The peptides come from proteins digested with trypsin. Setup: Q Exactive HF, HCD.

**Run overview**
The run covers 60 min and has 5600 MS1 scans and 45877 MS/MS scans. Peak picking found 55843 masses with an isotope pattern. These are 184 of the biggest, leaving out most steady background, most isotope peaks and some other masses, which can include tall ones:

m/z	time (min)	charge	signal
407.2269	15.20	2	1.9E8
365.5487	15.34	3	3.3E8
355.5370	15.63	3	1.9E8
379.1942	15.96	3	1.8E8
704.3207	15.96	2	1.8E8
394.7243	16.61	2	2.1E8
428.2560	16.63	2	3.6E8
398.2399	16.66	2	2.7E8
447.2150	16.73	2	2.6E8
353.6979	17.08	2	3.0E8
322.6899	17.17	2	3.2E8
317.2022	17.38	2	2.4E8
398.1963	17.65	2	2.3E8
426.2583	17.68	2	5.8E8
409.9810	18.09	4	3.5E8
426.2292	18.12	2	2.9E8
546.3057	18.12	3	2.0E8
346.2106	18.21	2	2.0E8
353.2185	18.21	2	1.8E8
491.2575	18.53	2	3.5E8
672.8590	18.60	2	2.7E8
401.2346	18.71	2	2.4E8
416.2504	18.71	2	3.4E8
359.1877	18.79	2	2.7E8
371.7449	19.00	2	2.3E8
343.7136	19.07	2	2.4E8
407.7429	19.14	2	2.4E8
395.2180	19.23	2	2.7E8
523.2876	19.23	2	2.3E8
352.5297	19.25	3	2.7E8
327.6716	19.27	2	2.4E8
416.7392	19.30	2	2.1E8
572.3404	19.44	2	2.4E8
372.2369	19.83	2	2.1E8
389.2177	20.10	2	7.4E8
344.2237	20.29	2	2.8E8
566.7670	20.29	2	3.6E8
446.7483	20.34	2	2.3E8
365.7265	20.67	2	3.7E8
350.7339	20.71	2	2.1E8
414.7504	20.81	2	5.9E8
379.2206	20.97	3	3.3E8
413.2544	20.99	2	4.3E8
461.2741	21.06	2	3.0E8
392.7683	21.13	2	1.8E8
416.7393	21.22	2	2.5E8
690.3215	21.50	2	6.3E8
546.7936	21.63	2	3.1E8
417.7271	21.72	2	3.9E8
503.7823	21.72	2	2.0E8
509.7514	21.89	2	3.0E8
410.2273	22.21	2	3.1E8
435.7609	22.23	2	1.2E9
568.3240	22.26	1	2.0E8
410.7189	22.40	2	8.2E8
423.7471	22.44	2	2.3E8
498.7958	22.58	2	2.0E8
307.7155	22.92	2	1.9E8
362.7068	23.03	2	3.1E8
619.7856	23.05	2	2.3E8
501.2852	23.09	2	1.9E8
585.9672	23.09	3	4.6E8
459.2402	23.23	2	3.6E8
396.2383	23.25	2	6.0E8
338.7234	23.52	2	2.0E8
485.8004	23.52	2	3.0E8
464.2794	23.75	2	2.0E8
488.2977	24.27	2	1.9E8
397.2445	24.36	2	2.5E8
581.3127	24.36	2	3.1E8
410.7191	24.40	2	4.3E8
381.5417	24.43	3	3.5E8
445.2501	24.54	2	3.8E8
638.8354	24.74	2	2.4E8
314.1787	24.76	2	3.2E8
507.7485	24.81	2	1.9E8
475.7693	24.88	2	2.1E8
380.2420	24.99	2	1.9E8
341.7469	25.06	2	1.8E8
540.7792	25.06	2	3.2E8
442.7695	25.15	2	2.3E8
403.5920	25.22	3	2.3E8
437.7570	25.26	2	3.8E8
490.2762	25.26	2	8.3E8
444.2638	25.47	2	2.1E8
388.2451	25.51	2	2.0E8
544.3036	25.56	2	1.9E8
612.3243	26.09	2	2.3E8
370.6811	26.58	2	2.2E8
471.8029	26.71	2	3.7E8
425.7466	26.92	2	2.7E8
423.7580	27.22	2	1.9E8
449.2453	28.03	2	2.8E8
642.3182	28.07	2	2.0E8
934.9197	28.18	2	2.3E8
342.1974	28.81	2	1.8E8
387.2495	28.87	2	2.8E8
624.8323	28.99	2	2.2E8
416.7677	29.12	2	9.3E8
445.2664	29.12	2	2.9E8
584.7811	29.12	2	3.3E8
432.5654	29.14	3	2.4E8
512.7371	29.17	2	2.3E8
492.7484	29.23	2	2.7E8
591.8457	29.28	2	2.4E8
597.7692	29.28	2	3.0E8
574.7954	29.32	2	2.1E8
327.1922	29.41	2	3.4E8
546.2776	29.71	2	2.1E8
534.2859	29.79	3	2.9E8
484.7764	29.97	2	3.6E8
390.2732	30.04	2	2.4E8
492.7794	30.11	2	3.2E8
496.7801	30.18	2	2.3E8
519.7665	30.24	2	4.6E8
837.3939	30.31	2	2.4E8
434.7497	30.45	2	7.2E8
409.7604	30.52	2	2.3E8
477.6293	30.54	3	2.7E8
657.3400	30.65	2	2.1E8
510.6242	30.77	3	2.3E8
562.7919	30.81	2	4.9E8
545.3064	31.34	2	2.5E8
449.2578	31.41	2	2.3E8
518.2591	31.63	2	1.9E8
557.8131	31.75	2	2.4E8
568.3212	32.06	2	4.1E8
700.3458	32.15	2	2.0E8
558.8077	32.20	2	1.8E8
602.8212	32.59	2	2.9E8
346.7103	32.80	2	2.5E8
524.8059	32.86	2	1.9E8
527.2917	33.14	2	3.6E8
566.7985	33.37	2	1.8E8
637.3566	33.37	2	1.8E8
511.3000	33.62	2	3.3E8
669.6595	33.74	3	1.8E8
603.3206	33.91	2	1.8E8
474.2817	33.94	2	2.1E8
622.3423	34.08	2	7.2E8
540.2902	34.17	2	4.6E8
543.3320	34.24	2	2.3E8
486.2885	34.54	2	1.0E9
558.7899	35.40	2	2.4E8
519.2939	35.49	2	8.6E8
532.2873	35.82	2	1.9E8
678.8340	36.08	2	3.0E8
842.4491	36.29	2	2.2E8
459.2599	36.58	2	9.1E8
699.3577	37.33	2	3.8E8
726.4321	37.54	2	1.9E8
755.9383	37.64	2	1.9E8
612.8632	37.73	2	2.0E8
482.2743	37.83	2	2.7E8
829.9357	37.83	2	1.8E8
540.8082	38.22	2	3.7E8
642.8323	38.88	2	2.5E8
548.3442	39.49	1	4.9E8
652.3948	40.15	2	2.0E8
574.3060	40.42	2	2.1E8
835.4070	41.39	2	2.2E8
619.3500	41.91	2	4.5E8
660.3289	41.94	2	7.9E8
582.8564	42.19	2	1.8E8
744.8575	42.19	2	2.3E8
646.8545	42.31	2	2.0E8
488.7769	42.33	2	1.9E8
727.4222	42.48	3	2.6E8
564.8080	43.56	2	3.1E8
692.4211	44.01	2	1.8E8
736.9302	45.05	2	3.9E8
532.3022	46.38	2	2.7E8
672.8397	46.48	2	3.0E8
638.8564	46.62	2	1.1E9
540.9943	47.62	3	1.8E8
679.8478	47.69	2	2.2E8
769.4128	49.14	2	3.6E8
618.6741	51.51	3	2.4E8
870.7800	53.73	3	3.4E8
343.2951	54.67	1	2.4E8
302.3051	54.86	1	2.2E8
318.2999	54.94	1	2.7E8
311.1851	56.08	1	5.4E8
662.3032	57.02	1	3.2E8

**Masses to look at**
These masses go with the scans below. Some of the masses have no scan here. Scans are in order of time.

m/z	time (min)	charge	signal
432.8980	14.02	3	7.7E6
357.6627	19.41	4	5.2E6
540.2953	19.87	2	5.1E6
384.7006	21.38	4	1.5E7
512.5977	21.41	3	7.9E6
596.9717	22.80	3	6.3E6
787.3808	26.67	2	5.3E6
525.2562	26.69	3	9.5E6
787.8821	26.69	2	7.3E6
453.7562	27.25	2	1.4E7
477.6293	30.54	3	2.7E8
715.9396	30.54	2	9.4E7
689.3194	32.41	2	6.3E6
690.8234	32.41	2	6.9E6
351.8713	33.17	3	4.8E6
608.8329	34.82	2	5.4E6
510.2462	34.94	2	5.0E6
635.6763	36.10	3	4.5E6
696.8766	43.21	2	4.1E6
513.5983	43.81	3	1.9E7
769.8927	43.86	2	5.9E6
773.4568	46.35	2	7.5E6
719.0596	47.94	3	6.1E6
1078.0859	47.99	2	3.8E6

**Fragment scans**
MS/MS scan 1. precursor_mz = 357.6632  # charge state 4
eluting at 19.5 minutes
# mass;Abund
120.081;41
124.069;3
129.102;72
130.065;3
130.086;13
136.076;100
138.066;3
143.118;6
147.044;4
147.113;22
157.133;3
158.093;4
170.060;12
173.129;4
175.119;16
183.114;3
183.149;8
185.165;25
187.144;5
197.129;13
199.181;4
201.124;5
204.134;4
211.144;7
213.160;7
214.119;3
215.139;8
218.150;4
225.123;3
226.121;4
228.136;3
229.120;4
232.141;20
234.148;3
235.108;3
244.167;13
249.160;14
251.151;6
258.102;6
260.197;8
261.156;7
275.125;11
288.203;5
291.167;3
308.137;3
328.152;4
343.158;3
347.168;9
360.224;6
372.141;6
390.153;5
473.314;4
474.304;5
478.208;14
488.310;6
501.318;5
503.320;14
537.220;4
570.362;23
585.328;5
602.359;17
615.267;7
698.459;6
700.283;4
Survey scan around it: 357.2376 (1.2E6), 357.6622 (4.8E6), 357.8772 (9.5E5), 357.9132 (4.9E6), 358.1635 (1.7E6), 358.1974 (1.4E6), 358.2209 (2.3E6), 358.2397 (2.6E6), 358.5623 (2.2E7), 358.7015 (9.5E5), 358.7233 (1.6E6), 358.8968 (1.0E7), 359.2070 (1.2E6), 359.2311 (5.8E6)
Putative peptide: HHDFYLHMDGR, probability 0.99
Explained peaks:
120.081: imm. F
136.076: imm. Y
138.066: b2++
158.093: y1-NH3
175.119: y1
232.141: y2
275.125: b2
308.137: y5++
347.168: y3
372.141: b3-H2O
390.153: b3
478.208: y4
537.220: b4
615.267: y5
700.283: b5

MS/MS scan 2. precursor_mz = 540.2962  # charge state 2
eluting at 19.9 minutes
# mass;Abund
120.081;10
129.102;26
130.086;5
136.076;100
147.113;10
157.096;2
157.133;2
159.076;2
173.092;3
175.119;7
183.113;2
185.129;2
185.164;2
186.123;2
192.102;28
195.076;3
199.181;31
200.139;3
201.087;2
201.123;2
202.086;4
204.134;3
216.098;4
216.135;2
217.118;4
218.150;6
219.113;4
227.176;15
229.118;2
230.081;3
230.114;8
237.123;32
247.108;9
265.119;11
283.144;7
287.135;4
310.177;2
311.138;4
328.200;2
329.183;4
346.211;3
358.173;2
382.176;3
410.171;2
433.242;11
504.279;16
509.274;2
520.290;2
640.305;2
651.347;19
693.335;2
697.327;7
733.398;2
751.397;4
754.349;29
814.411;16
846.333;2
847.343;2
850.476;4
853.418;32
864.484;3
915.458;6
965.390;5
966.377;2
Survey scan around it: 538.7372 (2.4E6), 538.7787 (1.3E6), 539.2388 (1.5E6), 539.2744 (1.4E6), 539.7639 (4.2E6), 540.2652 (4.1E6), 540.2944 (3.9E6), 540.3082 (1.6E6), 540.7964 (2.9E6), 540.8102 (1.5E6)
Putative peptide: LIVGGGSAYSR, probability 0.99
Explained peaks:
129.102: int(VG-CO)
136.076: imm. Y
157.096: int(VG)
159.076: int(SA)
175.119: y1
199.181: a2
216.098: int(GSA)
227.176: b2
640.305: y6
697.327: y7
754.349: y8
853.418: y9

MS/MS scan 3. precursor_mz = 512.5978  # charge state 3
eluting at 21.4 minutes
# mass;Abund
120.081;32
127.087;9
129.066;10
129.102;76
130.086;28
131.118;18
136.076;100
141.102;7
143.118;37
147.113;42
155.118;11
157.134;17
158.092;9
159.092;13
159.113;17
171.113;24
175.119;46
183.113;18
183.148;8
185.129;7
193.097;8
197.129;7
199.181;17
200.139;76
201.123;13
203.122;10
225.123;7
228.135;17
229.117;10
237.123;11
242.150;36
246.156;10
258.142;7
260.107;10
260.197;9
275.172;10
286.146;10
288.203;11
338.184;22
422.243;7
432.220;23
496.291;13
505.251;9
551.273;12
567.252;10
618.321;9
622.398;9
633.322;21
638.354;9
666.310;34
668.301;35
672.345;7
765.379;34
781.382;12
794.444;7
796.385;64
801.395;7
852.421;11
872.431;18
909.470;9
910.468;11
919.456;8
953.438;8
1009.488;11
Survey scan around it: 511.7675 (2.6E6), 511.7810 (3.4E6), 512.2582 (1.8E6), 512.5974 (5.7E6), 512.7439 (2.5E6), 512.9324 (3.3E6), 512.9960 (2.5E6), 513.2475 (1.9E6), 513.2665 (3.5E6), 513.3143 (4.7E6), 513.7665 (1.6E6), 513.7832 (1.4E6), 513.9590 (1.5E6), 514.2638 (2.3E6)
Putative peptide: IQVWHAEHSGMLK, probability 0.99
Explained peaks:
129.102: y1-H2O
130.086: y1-NH3
147.113: y1
159.092: imm. W
225.123: b2-NH3
242.150: b2
260.197: y2
432.220: y11+++
505.251: y9++
672.345: y6
801.395: y7
872.431: y8
1009.488: y9

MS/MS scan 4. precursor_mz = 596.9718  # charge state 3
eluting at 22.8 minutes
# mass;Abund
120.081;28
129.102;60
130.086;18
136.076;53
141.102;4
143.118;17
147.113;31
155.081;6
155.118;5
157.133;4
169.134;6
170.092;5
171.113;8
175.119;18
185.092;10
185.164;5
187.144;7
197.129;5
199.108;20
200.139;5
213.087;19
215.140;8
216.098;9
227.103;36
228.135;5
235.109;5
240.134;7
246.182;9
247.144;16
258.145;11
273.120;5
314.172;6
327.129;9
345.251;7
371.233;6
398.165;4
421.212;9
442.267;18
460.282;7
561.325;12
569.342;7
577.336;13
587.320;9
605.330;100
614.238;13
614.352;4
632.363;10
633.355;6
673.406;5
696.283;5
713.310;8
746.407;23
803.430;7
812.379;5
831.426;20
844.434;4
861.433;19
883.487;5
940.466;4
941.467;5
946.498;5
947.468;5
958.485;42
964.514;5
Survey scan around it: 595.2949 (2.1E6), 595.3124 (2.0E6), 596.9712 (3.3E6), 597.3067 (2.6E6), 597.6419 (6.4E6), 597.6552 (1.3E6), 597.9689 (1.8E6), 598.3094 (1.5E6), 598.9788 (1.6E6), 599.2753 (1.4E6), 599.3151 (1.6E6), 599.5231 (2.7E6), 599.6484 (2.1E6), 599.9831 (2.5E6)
Putative peptide: KELAYPEPDNATDVVK, probability 0.99
Explained peaks:
129.102: y1-H2O
130.086: y1-NH3
136.076: imm. Y
147.113: y1
185.092: int(PD-CO)
199.108: int(PE-CO)
213.087: int(PD)
227.103: int(PE)
235.109: int(AY)
240.134: b2-H2O
246.182: y2
258.145: b2
314.172: int(ELA)
327.129: int(PDN)
345.251: y3
371.233: b3
398.165: int(PDNA)
442.267: b4
460.282: y4
561.325: y5
577.336: a5
587.320: b5-H2O
605.330: b5
614.238: int(PDNATD)
614.352: y6-H2O
632.363: y6
746.407: y7
803.430: a7
831.426: b7
861.433: y8
941.467: y9-NH3
958.485: y9

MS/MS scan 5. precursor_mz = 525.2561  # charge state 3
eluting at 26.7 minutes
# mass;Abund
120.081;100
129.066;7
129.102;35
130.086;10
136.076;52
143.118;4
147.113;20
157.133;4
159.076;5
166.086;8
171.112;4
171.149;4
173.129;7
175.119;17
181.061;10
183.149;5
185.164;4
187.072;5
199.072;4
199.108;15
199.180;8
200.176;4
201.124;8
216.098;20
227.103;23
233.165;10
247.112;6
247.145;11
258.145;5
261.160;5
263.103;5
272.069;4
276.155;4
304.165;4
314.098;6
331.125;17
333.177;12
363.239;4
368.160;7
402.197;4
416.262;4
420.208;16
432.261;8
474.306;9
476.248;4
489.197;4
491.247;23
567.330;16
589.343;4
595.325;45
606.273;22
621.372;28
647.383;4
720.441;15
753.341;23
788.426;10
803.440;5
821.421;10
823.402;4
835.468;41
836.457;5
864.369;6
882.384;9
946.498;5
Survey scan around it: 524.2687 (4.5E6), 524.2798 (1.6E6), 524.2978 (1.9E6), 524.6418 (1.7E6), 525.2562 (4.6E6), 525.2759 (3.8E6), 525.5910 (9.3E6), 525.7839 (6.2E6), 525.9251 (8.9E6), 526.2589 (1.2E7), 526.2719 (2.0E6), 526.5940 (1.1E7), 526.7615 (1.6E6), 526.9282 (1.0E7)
Putative peptide: KVFGYPEFDASGEK, probability 0.99
Explained peaks:
120.081: imm. F
129.102: y1-H2O
130.086: y1-NH3
136.076: imm. Y
147.113: y1
159.076: int(AS)
187.072: int(DA)
199.108: int(PE-CO)
200.176: a2
227.103: int(PE)
247.145: int(VF)
258.145: y2-H2O
263.103: int(FD)
276.155: y2
304.165: int(VFG)
333.177: y3
368.160: int(FGY)
402.197: y4-H2O
420.208: y4
432.261: b4
489.197: int(PEFD)
491.247: y5
567.330: a5
595.325: b5
606.273: y6
753.341: y7
821.421: b7
864.369: y8-H2O
882.384: y8
Likely interfering peptide: SQDVFTVVR/2 at m/z 525.78, with y1 175.119, b2 216.098, b3 331.125, y4 474.306, y5 621.372, y6 720.441, y7 835.468

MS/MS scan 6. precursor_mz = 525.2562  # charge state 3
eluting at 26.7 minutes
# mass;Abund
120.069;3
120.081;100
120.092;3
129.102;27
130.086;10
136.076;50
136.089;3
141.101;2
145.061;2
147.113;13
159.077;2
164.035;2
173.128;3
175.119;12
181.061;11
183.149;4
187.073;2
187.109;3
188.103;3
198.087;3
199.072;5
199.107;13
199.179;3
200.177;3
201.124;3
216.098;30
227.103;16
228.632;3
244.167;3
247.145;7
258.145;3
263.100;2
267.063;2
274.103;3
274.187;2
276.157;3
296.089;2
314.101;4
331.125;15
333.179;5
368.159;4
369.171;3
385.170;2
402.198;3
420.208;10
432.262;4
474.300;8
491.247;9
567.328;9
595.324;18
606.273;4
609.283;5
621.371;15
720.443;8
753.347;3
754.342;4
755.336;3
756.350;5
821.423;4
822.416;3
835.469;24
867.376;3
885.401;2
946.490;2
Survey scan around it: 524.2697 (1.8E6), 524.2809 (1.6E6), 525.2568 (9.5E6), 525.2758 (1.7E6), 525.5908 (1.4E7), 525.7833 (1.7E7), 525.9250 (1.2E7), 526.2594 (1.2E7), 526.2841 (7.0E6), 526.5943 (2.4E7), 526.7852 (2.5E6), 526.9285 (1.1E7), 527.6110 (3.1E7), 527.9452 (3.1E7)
The same precursor as scan 5 and at about the same time. The peaks in common include scan 5's b7, y1, y2, y3, y4, y5, y6 and y7.
Putative peptide: KVFGYPEFDASGEK, probability 0.99
Explained peaks:
120.081: imm. F
129.102: y1-H2O
130.086: y1-NH3
136.076: imm. Y
145.061: int(SG)
147.113: y1
159.077: int(AS)
187.073: int(DA)
199.107: int(PE-CO)
200.177: a2
227.103: int(PE)
247.145: int(VF)
258.145: y2-H2O
274.103: int(DAS)
276.157: y2
333.179: y3
368.159: int(FGY)
402.198: y4-H2O
420.208: y4
432.262: b4
491.247: y5
567.328: a5
595.324: b5
606.273: y6
753.347: y7
821.423: b7
Likely interfering peptide: SQDVFTVVR/2 at m/z 525.78, with y1 175.119, b2 216.098, y2 274.187, b3 331.125, y5 621.371, y6 720.443, y7 835.469

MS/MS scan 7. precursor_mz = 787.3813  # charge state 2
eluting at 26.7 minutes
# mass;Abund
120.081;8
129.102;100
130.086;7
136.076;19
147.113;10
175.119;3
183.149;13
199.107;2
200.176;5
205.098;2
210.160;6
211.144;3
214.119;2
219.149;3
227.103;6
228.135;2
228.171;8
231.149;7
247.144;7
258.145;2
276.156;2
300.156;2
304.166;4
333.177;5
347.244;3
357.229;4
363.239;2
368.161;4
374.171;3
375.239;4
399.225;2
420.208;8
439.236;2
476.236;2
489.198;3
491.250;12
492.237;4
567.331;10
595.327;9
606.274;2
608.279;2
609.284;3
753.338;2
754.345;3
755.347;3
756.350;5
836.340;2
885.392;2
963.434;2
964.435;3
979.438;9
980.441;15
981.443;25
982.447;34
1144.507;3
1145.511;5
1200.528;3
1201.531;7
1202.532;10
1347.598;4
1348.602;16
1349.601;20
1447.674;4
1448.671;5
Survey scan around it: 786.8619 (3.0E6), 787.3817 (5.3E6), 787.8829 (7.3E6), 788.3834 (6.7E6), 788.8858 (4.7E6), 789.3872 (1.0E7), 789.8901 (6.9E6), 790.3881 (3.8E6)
Same neutral mass as scan 6, at another charge and at about the same time. Recurring here: that scan's b5, y1, y2, y3, y4, y5, y6 and y7.
Putative peptide: KVFGYPEFDASGEK, probability 0.99
Explained peaks:
120.081: imm. F
129.102: y1-H2O
130.086: y1-NH3
136.076: imm. Y
147.113: y1
200.176: a2
210.160: b2-H2O
211.144: b2-NH3
228.171: b2
258.145: y2-H2O
276.156: y2
304.166: int(VFG)
333.177: y3
347.244: a3
357.229: b3-H2O
368.161: int(FGY)
374.171: int(PEF)
375.239: b3
420.208: y4
476.236: b8-NH3++
489.198: int(PEFD)
491.250: y5
567.331: a5
595.327: b5
606.274: y6
753.338: y7
979.438: y9

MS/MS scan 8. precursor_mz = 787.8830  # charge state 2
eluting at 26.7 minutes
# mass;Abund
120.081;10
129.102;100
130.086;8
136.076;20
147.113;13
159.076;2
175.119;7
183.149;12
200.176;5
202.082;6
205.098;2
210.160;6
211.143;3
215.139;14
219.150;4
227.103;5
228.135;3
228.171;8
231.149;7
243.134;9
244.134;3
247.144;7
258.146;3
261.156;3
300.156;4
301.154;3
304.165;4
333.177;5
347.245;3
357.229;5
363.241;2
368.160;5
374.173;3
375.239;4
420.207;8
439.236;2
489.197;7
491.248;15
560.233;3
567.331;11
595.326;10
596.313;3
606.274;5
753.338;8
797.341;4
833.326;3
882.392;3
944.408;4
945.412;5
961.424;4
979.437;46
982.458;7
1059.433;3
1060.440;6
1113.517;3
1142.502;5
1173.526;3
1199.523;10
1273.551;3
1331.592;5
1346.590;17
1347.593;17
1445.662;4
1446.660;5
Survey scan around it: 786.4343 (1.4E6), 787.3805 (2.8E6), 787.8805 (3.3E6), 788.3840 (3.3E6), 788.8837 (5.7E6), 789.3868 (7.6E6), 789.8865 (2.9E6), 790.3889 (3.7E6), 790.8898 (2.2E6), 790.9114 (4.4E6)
Putative peptide: KVFGYPEFDASGEK isolated at M+1, probability 0.99
Explained peaks:
120.081: imm. F
129.102: y1-H2O
130.086: y1-NH3
136.076: imm. Y
147.113: y1
159.076: int(AS)
200.176: a2
205.098: int(FG)
210.160: b2-H2O
211.143: b2-NH3
219.150: int(VF-CO)
227.103: int(PE)
228.171: b2
247.144: int(VF)
258.146: y2-H2O
304.165: int(VFG)
333.177: y3
347.245: a3
357.229: b3-H2O
368.160: int(FGY)
374.173: int(PEF)
375.239: b3
420.207: y4
489.197: int(PEFD)
491.248: y5
560.233: int(PEFDA)
567.331: a5
595.326: b5
606.274: y6
753.338: y7
882.392: y8
961.424: y9-H2O
979.437: y9
1142.502: y10
1199.523: y11
1346.590: y12
1347.593: y12 13C
1445.662: y13
1446.660: y13 13C

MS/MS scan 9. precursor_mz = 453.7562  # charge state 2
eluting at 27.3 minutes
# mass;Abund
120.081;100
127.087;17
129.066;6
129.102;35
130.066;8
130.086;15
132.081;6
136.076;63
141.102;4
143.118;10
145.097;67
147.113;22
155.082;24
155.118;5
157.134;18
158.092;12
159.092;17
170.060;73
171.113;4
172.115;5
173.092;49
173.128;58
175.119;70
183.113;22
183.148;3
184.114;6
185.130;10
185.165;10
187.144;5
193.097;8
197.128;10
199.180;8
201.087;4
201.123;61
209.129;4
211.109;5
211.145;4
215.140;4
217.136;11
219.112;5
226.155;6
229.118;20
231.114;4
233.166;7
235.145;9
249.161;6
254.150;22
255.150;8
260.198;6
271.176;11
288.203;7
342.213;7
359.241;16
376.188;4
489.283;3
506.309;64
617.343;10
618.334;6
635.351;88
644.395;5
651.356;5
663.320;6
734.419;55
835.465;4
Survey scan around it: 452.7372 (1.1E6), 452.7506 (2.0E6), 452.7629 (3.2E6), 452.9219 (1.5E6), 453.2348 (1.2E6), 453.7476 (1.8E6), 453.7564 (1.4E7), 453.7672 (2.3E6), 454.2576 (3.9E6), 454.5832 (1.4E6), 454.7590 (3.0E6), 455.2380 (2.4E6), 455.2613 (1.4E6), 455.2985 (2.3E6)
Putative peptide: ATVEFALR, probability 0.99
Explained peaks:
120.081: imm. F
145.097: a2
155.082: b2-H2O
157.134: int(AL-CO)
158.092: y1-NH3
173.092: b2
173.128: int(TV-CO)
175.119: y1
183.113: int(TV-H2O)
184.114: int(TV-H2O) 13C
185.130: int(AL)
201.123: int(TV)
211.109: int(VE-H2O)
219.112: int(FA)
229.118: int(VE)
254.150: b3-H2O
271.176: y2-NH3
288.203: y2
342.213: y3-NH3
359.241: y3
376.188: int(VEF)
489.283: y4-NH3
506.309: y4
617.343: y5-H2O
635.351: y5
734.419: y6
835.465: y7

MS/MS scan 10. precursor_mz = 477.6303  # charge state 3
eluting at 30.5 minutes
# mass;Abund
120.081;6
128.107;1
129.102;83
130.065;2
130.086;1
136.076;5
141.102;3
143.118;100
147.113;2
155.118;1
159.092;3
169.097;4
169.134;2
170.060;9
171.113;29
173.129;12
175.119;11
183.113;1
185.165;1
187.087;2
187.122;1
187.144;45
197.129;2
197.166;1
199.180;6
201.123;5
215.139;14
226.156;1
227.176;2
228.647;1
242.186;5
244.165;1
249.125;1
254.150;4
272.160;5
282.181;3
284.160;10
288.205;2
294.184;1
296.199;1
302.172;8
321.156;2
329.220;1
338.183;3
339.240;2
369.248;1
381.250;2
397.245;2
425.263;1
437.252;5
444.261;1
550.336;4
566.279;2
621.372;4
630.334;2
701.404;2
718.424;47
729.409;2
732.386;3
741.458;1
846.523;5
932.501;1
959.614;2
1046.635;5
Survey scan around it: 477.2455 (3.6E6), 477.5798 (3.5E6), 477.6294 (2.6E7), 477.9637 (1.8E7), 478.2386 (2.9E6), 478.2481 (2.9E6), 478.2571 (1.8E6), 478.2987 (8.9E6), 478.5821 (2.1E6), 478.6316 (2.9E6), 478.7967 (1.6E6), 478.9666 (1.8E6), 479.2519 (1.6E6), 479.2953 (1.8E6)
Putative peptide: AVTLSLKPAIVYR, probability 0.99
Explained peaks:
136.076: imm. Y
141.102: int(PA-CO)
143.118: a2
169.097: int(PA)
171.113: b2
173.129: int(VT-CO)
175.119: y1
183.113: int(VT-H2O)
187.144: int(TL-CO)
197.129: int(TL-H2O)
201.123: int(VT)
215.139: int(TL)
226.156: int(KP)
242.186: int(LK)
244.165: a3
254.150: b3-H2O
272.160: b3
282.181: int(PAI)
284.160: int(TLS-H2O)
302.172: int(TLS)
321.156: y2-NH3
329.220: int(SLK)
338.183: y2
339.240: int(LKP)
381.250: int(PAIV)
397.245: b8-NH3++
437.252: y3
550.336: y4
621.372: y5
701.404: y6-NH3
718.424: y6
846.523: y7
1046.635: y9

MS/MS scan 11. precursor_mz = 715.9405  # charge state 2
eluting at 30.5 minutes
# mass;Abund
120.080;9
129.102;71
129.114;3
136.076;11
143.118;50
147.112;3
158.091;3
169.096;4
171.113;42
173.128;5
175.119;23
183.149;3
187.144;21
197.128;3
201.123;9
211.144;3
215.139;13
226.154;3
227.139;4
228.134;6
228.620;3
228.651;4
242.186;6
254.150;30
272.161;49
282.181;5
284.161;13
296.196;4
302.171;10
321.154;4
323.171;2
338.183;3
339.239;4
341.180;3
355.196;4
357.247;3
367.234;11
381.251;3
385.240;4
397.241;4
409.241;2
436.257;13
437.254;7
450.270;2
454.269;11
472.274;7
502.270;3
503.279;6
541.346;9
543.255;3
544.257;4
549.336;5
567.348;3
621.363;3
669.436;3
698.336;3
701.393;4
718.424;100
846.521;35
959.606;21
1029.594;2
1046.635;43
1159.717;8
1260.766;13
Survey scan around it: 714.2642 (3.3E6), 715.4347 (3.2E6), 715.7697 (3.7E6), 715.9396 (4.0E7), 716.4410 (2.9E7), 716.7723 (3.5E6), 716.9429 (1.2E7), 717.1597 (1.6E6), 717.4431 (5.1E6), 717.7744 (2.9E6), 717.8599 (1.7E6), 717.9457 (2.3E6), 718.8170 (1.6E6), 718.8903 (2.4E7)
The same neutral mass as scan 10, at another charge and at about the same time. The peaks in common include scan 10's b2, b3, y1, y2, y3, y6, y7 and y9.
Putative peptide: AVTLSLKPAIVYR, probability 0.99
Explained peaks:
129.114: imm. R
136.076: imm. Y
143.118: a2
158.091: y1-NH3
169.096: int(PA)
171.113: b2
173.128: int(VT-CO)
175.119: y1
187.144: int(TL-CO)
197.128: int(TL-H2O)
201.123: int(VT)
215.139: int(TL)
226.154: int(KP)
242.186: int(LK)
254.150: b3-H2O
272.161: b3
282.181: int(PAI)
284.161: int(TLS-H2O)
302.171: int(TLS)
321.154: y2-NH3
338.183: y2
339.239: int(LKP)
357.247: a4
367.234: b4-H2O
381.251: int(PAIV)
385.240: b4
397.241: b8-NH3++
437.254: y3
454.269: b5-H2O
472.274: b5
567.348: b6-H2O
701.393: y6-NH3
718.424: y6
846.521: y7
959.606: y8
1046.635: y9
1159.717: y10
1260.766: y11

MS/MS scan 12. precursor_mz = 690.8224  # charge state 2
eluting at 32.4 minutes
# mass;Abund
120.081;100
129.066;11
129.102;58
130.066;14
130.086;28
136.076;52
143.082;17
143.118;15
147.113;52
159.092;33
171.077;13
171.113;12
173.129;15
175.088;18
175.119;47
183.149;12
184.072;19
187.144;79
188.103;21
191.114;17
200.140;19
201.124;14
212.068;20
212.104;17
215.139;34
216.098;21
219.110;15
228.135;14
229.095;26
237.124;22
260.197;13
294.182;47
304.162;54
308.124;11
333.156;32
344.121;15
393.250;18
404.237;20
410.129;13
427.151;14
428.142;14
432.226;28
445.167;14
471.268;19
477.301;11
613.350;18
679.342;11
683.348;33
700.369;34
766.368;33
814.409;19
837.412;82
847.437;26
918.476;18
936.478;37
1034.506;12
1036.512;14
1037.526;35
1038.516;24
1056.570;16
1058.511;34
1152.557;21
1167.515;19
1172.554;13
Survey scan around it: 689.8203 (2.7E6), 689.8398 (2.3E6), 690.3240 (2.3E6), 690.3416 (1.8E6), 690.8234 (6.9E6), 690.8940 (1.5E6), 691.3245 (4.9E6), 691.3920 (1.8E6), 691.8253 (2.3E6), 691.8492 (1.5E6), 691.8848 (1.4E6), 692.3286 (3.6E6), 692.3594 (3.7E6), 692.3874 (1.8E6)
Putative peptide: NTEDAFSGYVFK isolated at M+3, probability 0.99
Explained peaks:
120.081: imm. F
129.102: y1-H2O
130.086: y1-NH3
136.076: imm. Y
147.113: y1
188.103: a2
216.098: b2
294.182: y2
308.124: int(SGY)
393.250: y3
683.348: y6-NH3
700.369: y6
847.437: y7
918.476: y8

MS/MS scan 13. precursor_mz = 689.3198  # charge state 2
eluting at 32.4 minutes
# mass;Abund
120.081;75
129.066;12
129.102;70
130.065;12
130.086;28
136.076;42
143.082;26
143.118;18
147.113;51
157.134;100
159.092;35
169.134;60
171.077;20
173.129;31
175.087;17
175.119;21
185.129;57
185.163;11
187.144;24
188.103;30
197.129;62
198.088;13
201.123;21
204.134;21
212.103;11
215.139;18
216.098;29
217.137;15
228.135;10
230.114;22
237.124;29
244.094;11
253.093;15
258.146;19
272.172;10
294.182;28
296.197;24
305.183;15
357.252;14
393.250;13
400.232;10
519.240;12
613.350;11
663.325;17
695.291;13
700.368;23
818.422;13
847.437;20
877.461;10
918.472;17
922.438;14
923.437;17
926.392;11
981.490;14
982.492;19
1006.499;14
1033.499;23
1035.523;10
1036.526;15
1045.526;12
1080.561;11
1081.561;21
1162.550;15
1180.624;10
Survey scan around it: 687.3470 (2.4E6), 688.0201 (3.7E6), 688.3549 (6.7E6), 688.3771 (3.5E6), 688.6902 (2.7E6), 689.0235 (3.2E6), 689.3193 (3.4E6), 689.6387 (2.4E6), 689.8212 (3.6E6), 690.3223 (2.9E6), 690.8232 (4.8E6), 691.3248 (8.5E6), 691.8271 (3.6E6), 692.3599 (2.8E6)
Putative peptide: NTEDAFSGYVFK, probability 0.99
Explained peaks:
120.081: imm. F
129.102: y1-H2O
130.086: y1-NH3
136.076: imm. Y
147.113: y1
188.103: a2
198.088: b2-H2O
216.098: b2
294.182: y2
393.250: y3
700.368: y6
847.437: y7
918.472: y8
1033.499: y9
1162.550: y10

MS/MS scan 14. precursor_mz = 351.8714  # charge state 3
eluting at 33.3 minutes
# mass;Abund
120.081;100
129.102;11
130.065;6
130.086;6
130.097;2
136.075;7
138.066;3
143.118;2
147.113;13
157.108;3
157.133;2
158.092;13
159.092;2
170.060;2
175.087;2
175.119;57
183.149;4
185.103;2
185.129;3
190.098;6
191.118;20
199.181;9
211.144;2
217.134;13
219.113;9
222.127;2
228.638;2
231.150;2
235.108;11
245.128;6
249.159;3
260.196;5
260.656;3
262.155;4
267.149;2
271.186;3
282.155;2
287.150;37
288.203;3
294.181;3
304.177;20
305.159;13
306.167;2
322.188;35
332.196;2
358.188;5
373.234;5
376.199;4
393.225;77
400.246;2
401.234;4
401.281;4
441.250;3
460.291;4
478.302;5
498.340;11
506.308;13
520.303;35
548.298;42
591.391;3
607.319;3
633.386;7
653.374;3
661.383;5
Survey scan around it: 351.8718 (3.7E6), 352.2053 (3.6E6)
Putative peptide: FRPFLAFR, probability 0.99
Explained peaks:
120.081: imm. F
157.108: y1-H2O
157.133: int(LA-CO)
158.092: y1-NH3
175.119: y1
185.129: int(LA)
191.118: int(AF-CO)
217.134: int(PF-CO)
219.113: int(AF)
245.128: int(PF)
287.150: b2-NH3
304.177: b2
305.159: y2-NH3
322.188: y2
332.196: int(FLA)
373.234: a3
376.199: y3-NH3
393.225: y3
401.234: b3
506.308: y4
520.303: a4
548.298: b4
633.386: a5
653.374: y5
661.383: b5

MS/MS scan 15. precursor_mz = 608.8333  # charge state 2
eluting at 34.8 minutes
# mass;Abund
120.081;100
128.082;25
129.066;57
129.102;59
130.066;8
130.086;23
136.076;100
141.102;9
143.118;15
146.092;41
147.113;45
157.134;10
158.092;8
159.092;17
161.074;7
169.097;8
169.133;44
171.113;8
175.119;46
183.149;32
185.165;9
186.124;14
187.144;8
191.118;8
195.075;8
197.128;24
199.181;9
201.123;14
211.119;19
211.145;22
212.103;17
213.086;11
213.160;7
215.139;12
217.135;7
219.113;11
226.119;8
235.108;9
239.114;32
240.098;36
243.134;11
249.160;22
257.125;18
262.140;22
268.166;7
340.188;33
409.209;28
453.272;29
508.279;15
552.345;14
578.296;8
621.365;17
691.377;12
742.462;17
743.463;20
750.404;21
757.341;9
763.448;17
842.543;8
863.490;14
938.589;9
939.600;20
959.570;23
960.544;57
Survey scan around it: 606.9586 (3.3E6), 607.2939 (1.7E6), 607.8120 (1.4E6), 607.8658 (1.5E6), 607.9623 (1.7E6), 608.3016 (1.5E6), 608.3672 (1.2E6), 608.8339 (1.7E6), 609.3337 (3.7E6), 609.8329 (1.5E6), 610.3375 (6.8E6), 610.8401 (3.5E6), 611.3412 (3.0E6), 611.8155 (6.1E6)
Putative peptide: QQPLELVFDK, probability 0.99
Explained peaks:
120.081: imm. F
129.102: y1-H2O
130.086: y1-NH3
147.113: y1
239.114: b2-H2O
240.098: b2-NH3
257.125: b2
262.140: y2
340.188: int(PLE)
409.209: y3
453.272: int(PLEL)
508.279: y4
578.296: b5-H2O
621.365: y5
691.377: b6-H2O
750.404: y6
863.490: y7
960.544: y8

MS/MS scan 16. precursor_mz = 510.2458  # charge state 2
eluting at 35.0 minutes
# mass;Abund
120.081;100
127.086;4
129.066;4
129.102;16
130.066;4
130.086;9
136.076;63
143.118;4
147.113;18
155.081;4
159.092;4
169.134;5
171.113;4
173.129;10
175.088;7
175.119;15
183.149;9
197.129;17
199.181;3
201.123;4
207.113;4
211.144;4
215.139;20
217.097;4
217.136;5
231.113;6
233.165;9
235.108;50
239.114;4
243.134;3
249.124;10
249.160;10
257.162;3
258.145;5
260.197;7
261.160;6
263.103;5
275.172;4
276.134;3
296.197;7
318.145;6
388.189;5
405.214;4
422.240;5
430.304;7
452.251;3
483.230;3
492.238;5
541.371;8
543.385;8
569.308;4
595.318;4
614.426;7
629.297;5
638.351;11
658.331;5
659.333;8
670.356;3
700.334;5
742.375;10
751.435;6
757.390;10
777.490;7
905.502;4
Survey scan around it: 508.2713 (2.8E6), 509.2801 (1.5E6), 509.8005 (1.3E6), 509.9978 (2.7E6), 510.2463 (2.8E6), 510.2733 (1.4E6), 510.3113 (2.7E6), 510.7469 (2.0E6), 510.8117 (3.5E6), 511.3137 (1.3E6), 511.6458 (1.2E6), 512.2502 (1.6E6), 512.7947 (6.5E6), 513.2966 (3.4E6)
Putative peptide: DFSTFFQK, probability 0.99
Explained peaks:
120.081: imm. F
129.102: y1-H2O
130.086: y1-NH3
147.113: y1
235.108: a2
257.162: y2-H2O
258.145: y2-NH3
263.103: b2
275.172: y2
405.214: y3-NH3
422.240: y3
569.308: y4
670.356: y5
757.390: y6

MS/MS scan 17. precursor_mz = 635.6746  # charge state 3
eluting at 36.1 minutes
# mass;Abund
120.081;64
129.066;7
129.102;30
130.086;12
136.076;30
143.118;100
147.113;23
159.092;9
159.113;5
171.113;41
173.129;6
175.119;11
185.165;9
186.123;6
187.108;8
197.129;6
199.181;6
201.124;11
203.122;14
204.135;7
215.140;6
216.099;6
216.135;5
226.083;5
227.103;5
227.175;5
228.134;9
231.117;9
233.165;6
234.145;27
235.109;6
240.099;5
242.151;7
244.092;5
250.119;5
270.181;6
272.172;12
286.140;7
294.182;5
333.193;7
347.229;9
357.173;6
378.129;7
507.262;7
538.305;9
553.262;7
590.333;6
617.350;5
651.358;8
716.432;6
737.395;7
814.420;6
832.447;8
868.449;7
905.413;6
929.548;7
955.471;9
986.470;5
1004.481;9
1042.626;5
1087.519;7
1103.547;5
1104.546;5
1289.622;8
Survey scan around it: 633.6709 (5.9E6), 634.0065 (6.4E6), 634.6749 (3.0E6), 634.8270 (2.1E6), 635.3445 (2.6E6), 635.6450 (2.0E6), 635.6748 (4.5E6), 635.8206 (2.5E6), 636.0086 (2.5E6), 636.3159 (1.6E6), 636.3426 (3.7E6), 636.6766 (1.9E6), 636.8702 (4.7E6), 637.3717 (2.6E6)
Putative peptide: unidentified

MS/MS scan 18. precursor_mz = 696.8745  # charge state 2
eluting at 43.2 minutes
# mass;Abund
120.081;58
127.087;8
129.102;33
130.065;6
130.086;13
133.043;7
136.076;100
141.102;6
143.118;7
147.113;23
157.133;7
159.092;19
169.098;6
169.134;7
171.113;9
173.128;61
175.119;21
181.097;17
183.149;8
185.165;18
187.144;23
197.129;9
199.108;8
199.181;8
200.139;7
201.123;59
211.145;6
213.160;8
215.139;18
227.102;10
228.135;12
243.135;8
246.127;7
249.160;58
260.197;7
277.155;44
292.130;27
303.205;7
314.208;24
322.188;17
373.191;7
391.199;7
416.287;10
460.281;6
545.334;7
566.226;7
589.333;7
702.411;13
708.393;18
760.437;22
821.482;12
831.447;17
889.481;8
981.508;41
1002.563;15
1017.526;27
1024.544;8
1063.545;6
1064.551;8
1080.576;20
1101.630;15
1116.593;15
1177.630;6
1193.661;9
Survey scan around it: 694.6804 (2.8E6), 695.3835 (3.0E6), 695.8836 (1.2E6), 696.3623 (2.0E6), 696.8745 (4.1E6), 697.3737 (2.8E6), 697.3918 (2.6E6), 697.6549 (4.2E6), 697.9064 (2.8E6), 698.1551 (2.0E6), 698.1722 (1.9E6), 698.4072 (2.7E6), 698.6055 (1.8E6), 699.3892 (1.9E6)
Putative peptide: LYVWELEEALK, probability 0.99
Explained peaks:
129.102: y1-H2O
130.086: y1-NH3
136.076: imm. Y
147.113: y1
159.092: imm. W
249.160: a2
260.197: y2
277.155: b2
314.208: y3-NH3
460.281: y4
831.447: y7
1017.526: y8
1116.593: y9
Likely interfering peptide: SLLVC[Carbamidomethyl]IYELGVK/2 at m/z 697.39, with b2 201.123, y3 303.205, y4 416.287, y6 708.393, y7 821.482, y8 981.508, y9 1080.576, y10 1193.661

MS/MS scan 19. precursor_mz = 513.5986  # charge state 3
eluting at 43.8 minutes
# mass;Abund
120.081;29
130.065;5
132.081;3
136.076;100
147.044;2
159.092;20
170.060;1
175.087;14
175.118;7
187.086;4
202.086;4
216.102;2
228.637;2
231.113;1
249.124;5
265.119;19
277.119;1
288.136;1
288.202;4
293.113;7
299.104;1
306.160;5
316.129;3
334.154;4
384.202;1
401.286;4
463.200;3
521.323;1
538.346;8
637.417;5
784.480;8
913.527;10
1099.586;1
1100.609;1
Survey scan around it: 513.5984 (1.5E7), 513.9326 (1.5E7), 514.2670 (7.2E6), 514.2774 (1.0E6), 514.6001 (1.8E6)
Putative peptide: YEFWEFVHIIR, probability 0.99
Explained peaks:
120.081: imm. F
136.076: imm. Y
159.092: imm. W
175.118: y1
249.124: int(EF-CO)
265.119: a2
277.119: int(EF)
288.136: int(WE-CO)
288.202: y2
293.113: b2
306.160: int(FW-CO)
316.129: int(WE)
334.154: int(FW)
384.202: int(FVH)
401.286: y3
463.200: int(EFW)
521.323: y4-NH3
538.346: y4
637.417: y5
784.480: y6
913.527: y7
1099.586: y8

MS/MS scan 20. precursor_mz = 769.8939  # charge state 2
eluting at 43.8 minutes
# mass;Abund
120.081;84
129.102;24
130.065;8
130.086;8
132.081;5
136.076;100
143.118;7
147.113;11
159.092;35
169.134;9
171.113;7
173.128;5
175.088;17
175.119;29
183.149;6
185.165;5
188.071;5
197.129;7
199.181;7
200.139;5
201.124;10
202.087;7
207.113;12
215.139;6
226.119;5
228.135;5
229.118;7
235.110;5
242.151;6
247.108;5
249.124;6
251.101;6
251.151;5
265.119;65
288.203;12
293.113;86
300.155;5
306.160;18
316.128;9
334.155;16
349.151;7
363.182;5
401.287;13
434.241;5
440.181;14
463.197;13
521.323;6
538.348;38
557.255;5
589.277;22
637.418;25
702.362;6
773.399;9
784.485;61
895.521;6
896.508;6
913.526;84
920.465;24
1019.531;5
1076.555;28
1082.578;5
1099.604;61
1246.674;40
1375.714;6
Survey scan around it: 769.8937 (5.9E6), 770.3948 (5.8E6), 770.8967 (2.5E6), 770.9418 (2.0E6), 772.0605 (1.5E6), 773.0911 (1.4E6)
Same neutral mass as scan 19, in a different charge state and at about the same time. Recurring here: scan 19's y1, y2, y3, y4, y5, y6, y7 and y8.
Putative peptide: YEFWEFVHIIR, probability 0.99
Explained peaks:
120.081: imm. F
136.076: imm. Y
159.092: imm. W
175.119: y1
251.151: int(HI)
265.119: a2
288.203: y2
293.113: b2
306.160: int(FW-CO)
316.128: int(WE)
334.155: int(FW)
401.287: y3
440.181: b3
463.197: int(EFW)
521.323: y4-NH3
538.348: y4
637.418: y5
784.485: y6
895.521: y7-H2O
913.526: y7
1082.578: y8-NH3
1099.604: y8
1246.674: y9
1375.714: y10

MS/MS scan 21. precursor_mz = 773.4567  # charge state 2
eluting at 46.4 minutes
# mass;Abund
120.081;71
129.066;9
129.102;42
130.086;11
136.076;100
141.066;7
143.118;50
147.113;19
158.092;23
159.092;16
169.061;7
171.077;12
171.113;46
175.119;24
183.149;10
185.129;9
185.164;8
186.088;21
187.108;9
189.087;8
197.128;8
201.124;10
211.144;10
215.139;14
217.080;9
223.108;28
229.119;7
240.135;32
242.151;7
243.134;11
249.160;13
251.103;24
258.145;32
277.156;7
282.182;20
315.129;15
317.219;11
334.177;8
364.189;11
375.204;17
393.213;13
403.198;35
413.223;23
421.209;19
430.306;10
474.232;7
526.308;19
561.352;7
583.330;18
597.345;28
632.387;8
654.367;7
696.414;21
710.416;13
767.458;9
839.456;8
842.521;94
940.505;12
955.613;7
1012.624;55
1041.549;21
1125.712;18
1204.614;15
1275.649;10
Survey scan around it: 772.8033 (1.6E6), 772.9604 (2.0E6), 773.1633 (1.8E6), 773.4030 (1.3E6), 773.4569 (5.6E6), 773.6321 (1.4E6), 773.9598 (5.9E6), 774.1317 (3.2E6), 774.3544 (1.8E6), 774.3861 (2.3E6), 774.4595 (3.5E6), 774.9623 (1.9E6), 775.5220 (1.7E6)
Putative peptide: AVSYIGIPLAMIAVK, probability 0.99
Explained peaks:
129.102: y1-H2O
130.086: y1-NH3
136.076: imm. Y
143.118: a2
147.113: y1
171.113: b2
183.149: int(IP-CO)
185.129: int(LA)
187.108: int(VS)
211.144: int(IP)
223.108: int(SY-CO)
240.135: b3-H2O
249.160: int(YI-CO)
251.103: int(SY)
258.145: b3
277.156: int(YI)
282.182: int(PLA)
317.219: y3
334.177: int(YIG)
364.189: int(SYI)
393.213: a4
403.198: b4-H2O
413.223: int(PLAM)
421.209: b4
430.306: y4
526.308: int(PLAMI)
561.352: y5
597.345: int(PLAMIA)
632.387: y6
842.521: y8
955.613: y9
1012.624: y10
1125.712: y11

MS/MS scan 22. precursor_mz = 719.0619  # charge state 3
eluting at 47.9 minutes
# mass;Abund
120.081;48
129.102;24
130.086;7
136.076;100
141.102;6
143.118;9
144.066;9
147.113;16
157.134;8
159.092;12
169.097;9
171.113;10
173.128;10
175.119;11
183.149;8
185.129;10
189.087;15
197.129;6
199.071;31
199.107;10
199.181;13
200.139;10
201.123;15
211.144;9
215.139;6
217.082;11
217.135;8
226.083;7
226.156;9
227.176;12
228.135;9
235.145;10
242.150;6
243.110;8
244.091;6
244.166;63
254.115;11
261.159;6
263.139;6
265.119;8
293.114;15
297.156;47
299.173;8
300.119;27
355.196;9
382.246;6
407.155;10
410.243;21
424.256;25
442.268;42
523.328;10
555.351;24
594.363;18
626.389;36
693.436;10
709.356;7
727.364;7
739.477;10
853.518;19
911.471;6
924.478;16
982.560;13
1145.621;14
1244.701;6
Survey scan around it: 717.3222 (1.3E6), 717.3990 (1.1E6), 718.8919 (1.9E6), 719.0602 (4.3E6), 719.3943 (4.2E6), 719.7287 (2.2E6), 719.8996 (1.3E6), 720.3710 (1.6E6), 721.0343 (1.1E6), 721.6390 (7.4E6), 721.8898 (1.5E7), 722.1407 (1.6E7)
Putative peptide: DTTPAQILAVYENLALPTPK, probability 0.99
Explained peaks:
129.102: y1-H2O
130.086: y1-NH3
136.076: imm. Y
141.102: int(PA-CO)
143.118: int(AV-CO)
147.113: y1
157.134: int(LA-CO)
169.097: int(PA)
171.113: int(AV)
183.149: int(LP-CO)
185.129: int(LA)
189.087: a2
199.071: b2-H2O
199.107: int(TP)
199.181: int(IL-CO)
200.139: int(NL-CO)
211.144: int(LP)
217.082: b2
226.083: int(EN-H2O)
226.156: y2-H2O
227.176: int(IL)
228.135: int(NL)
235.145: int(VY-CO)
242.150: int(QI)
244.091: int(EN)
244.166: y2
263.139: int(VY)
265.119: int(YE-CO)
293.114: int(YE)
297.156: int(PAQ)
299.173: int(NLA)
300.119: b3-H2O
407.155: int(YEN)
410.243: int(PAQI)
424.256: y4-H2O
442.268: y4
523.328: int(PAQIL)
555.351: y5
594.363: int(PAQILA)
626.389: y6
709.356: b7-H2O
727.364: b7
739.477: y7
853.518: y8
982.560: y9
1145.621: y10
1244.701: y11

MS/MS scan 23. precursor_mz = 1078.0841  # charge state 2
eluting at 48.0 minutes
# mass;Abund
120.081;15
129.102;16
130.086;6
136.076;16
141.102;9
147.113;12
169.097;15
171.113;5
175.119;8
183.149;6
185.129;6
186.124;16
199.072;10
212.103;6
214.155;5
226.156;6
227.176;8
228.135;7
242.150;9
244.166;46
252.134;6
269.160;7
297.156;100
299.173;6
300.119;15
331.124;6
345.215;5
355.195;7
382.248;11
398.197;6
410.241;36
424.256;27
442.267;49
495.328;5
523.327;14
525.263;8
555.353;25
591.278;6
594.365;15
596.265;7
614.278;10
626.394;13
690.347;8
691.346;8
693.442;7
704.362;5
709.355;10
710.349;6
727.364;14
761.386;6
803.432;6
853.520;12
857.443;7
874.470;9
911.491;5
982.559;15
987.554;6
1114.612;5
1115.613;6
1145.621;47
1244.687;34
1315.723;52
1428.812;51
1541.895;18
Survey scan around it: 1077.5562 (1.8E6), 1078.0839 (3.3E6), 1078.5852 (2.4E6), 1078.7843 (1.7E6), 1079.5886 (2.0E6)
The same neutral mass as scan 22, at another charge and at about the same time. The peaks in common include scan 22's y2, y4, y5, y6, y8, y9, y10 and y11.
Putative peptide: DTTPAQILAVYENLALPTPK, probability 0.99
Explained peaks:
129.102: y1-H2O
130.086: y1-NH3
136.076: imm. Y
141.102: int(PA-CO)
147.113: y1
169.097: int(PA)
171.113: int(AV)
185.129: int(LA)
199.072: b2-H2O
214.155: int(QI-CO)
226.156: y2-H2O
227.176: int(IL)
228.135: int(NL)
242.150: int(QI)
244.166: y2
297.156: int(PAQ)
299.173: int(NLA)
300.119: b3-H2O
345.215: y3
410.241: int(PAQI)
424.256: y4-H2O
442.267: y4
523.327: int(PAQIL)
555.353: y5
594.365: int(PAQILA)
596.265: b6-H2O
614.278: b6
626.394: y6
709.355: b7-H2O
710.349: b7-NH3
727.364: b7
853.520: y8
911.491: b9
982.559: y9
1145.621: y10
1244.687: y11
1315.723: y12
1428.812: y13
1541.895: y14

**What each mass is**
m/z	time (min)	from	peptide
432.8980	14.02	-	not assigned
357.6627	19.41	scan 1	HHDFYLHMDGR
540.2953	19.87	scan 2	LIVGGGSAYSR
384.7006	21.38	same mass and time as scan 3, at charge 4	IQVWHAEHSGMLK
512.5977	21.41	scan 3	IQVWHAEHSGMLK
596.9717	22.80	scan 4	KELAYPEPDNATDVVK
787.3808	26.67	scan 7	KVFGYPEFDASGEK
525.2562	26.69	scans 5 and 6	KVFGYPEFDASGEK
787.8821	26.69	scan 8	KVFGYPEFDASGEK isolated at M+1
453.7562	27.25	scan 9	ATVEFALR
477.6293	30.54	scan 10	AVTLSLKPAIVYR
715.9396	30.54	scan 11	AVTLSLKPAIVYR
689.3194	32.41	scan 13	NTEDAFSGYVFK
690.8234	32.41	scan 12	NTEDAFSGYVFK isolated at M+3
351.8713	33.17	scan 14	FRPFLAFR
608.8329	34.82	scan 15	QQPLELVFDK
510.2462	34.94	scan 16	DFSTFFQK
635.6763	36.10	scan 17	not assigned
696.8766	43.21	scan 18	LYVWELEEALK
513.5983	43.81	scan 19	YEFWEFVHIIR
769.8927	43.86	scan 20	YEFWEFVHIIR
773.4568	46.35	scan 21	AVSYIGIPLAMIAVK
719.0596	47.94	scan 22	DTTPAQILAVYENLALPTPK
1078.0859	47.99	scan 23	DTTPAQILAVYENLALPTPK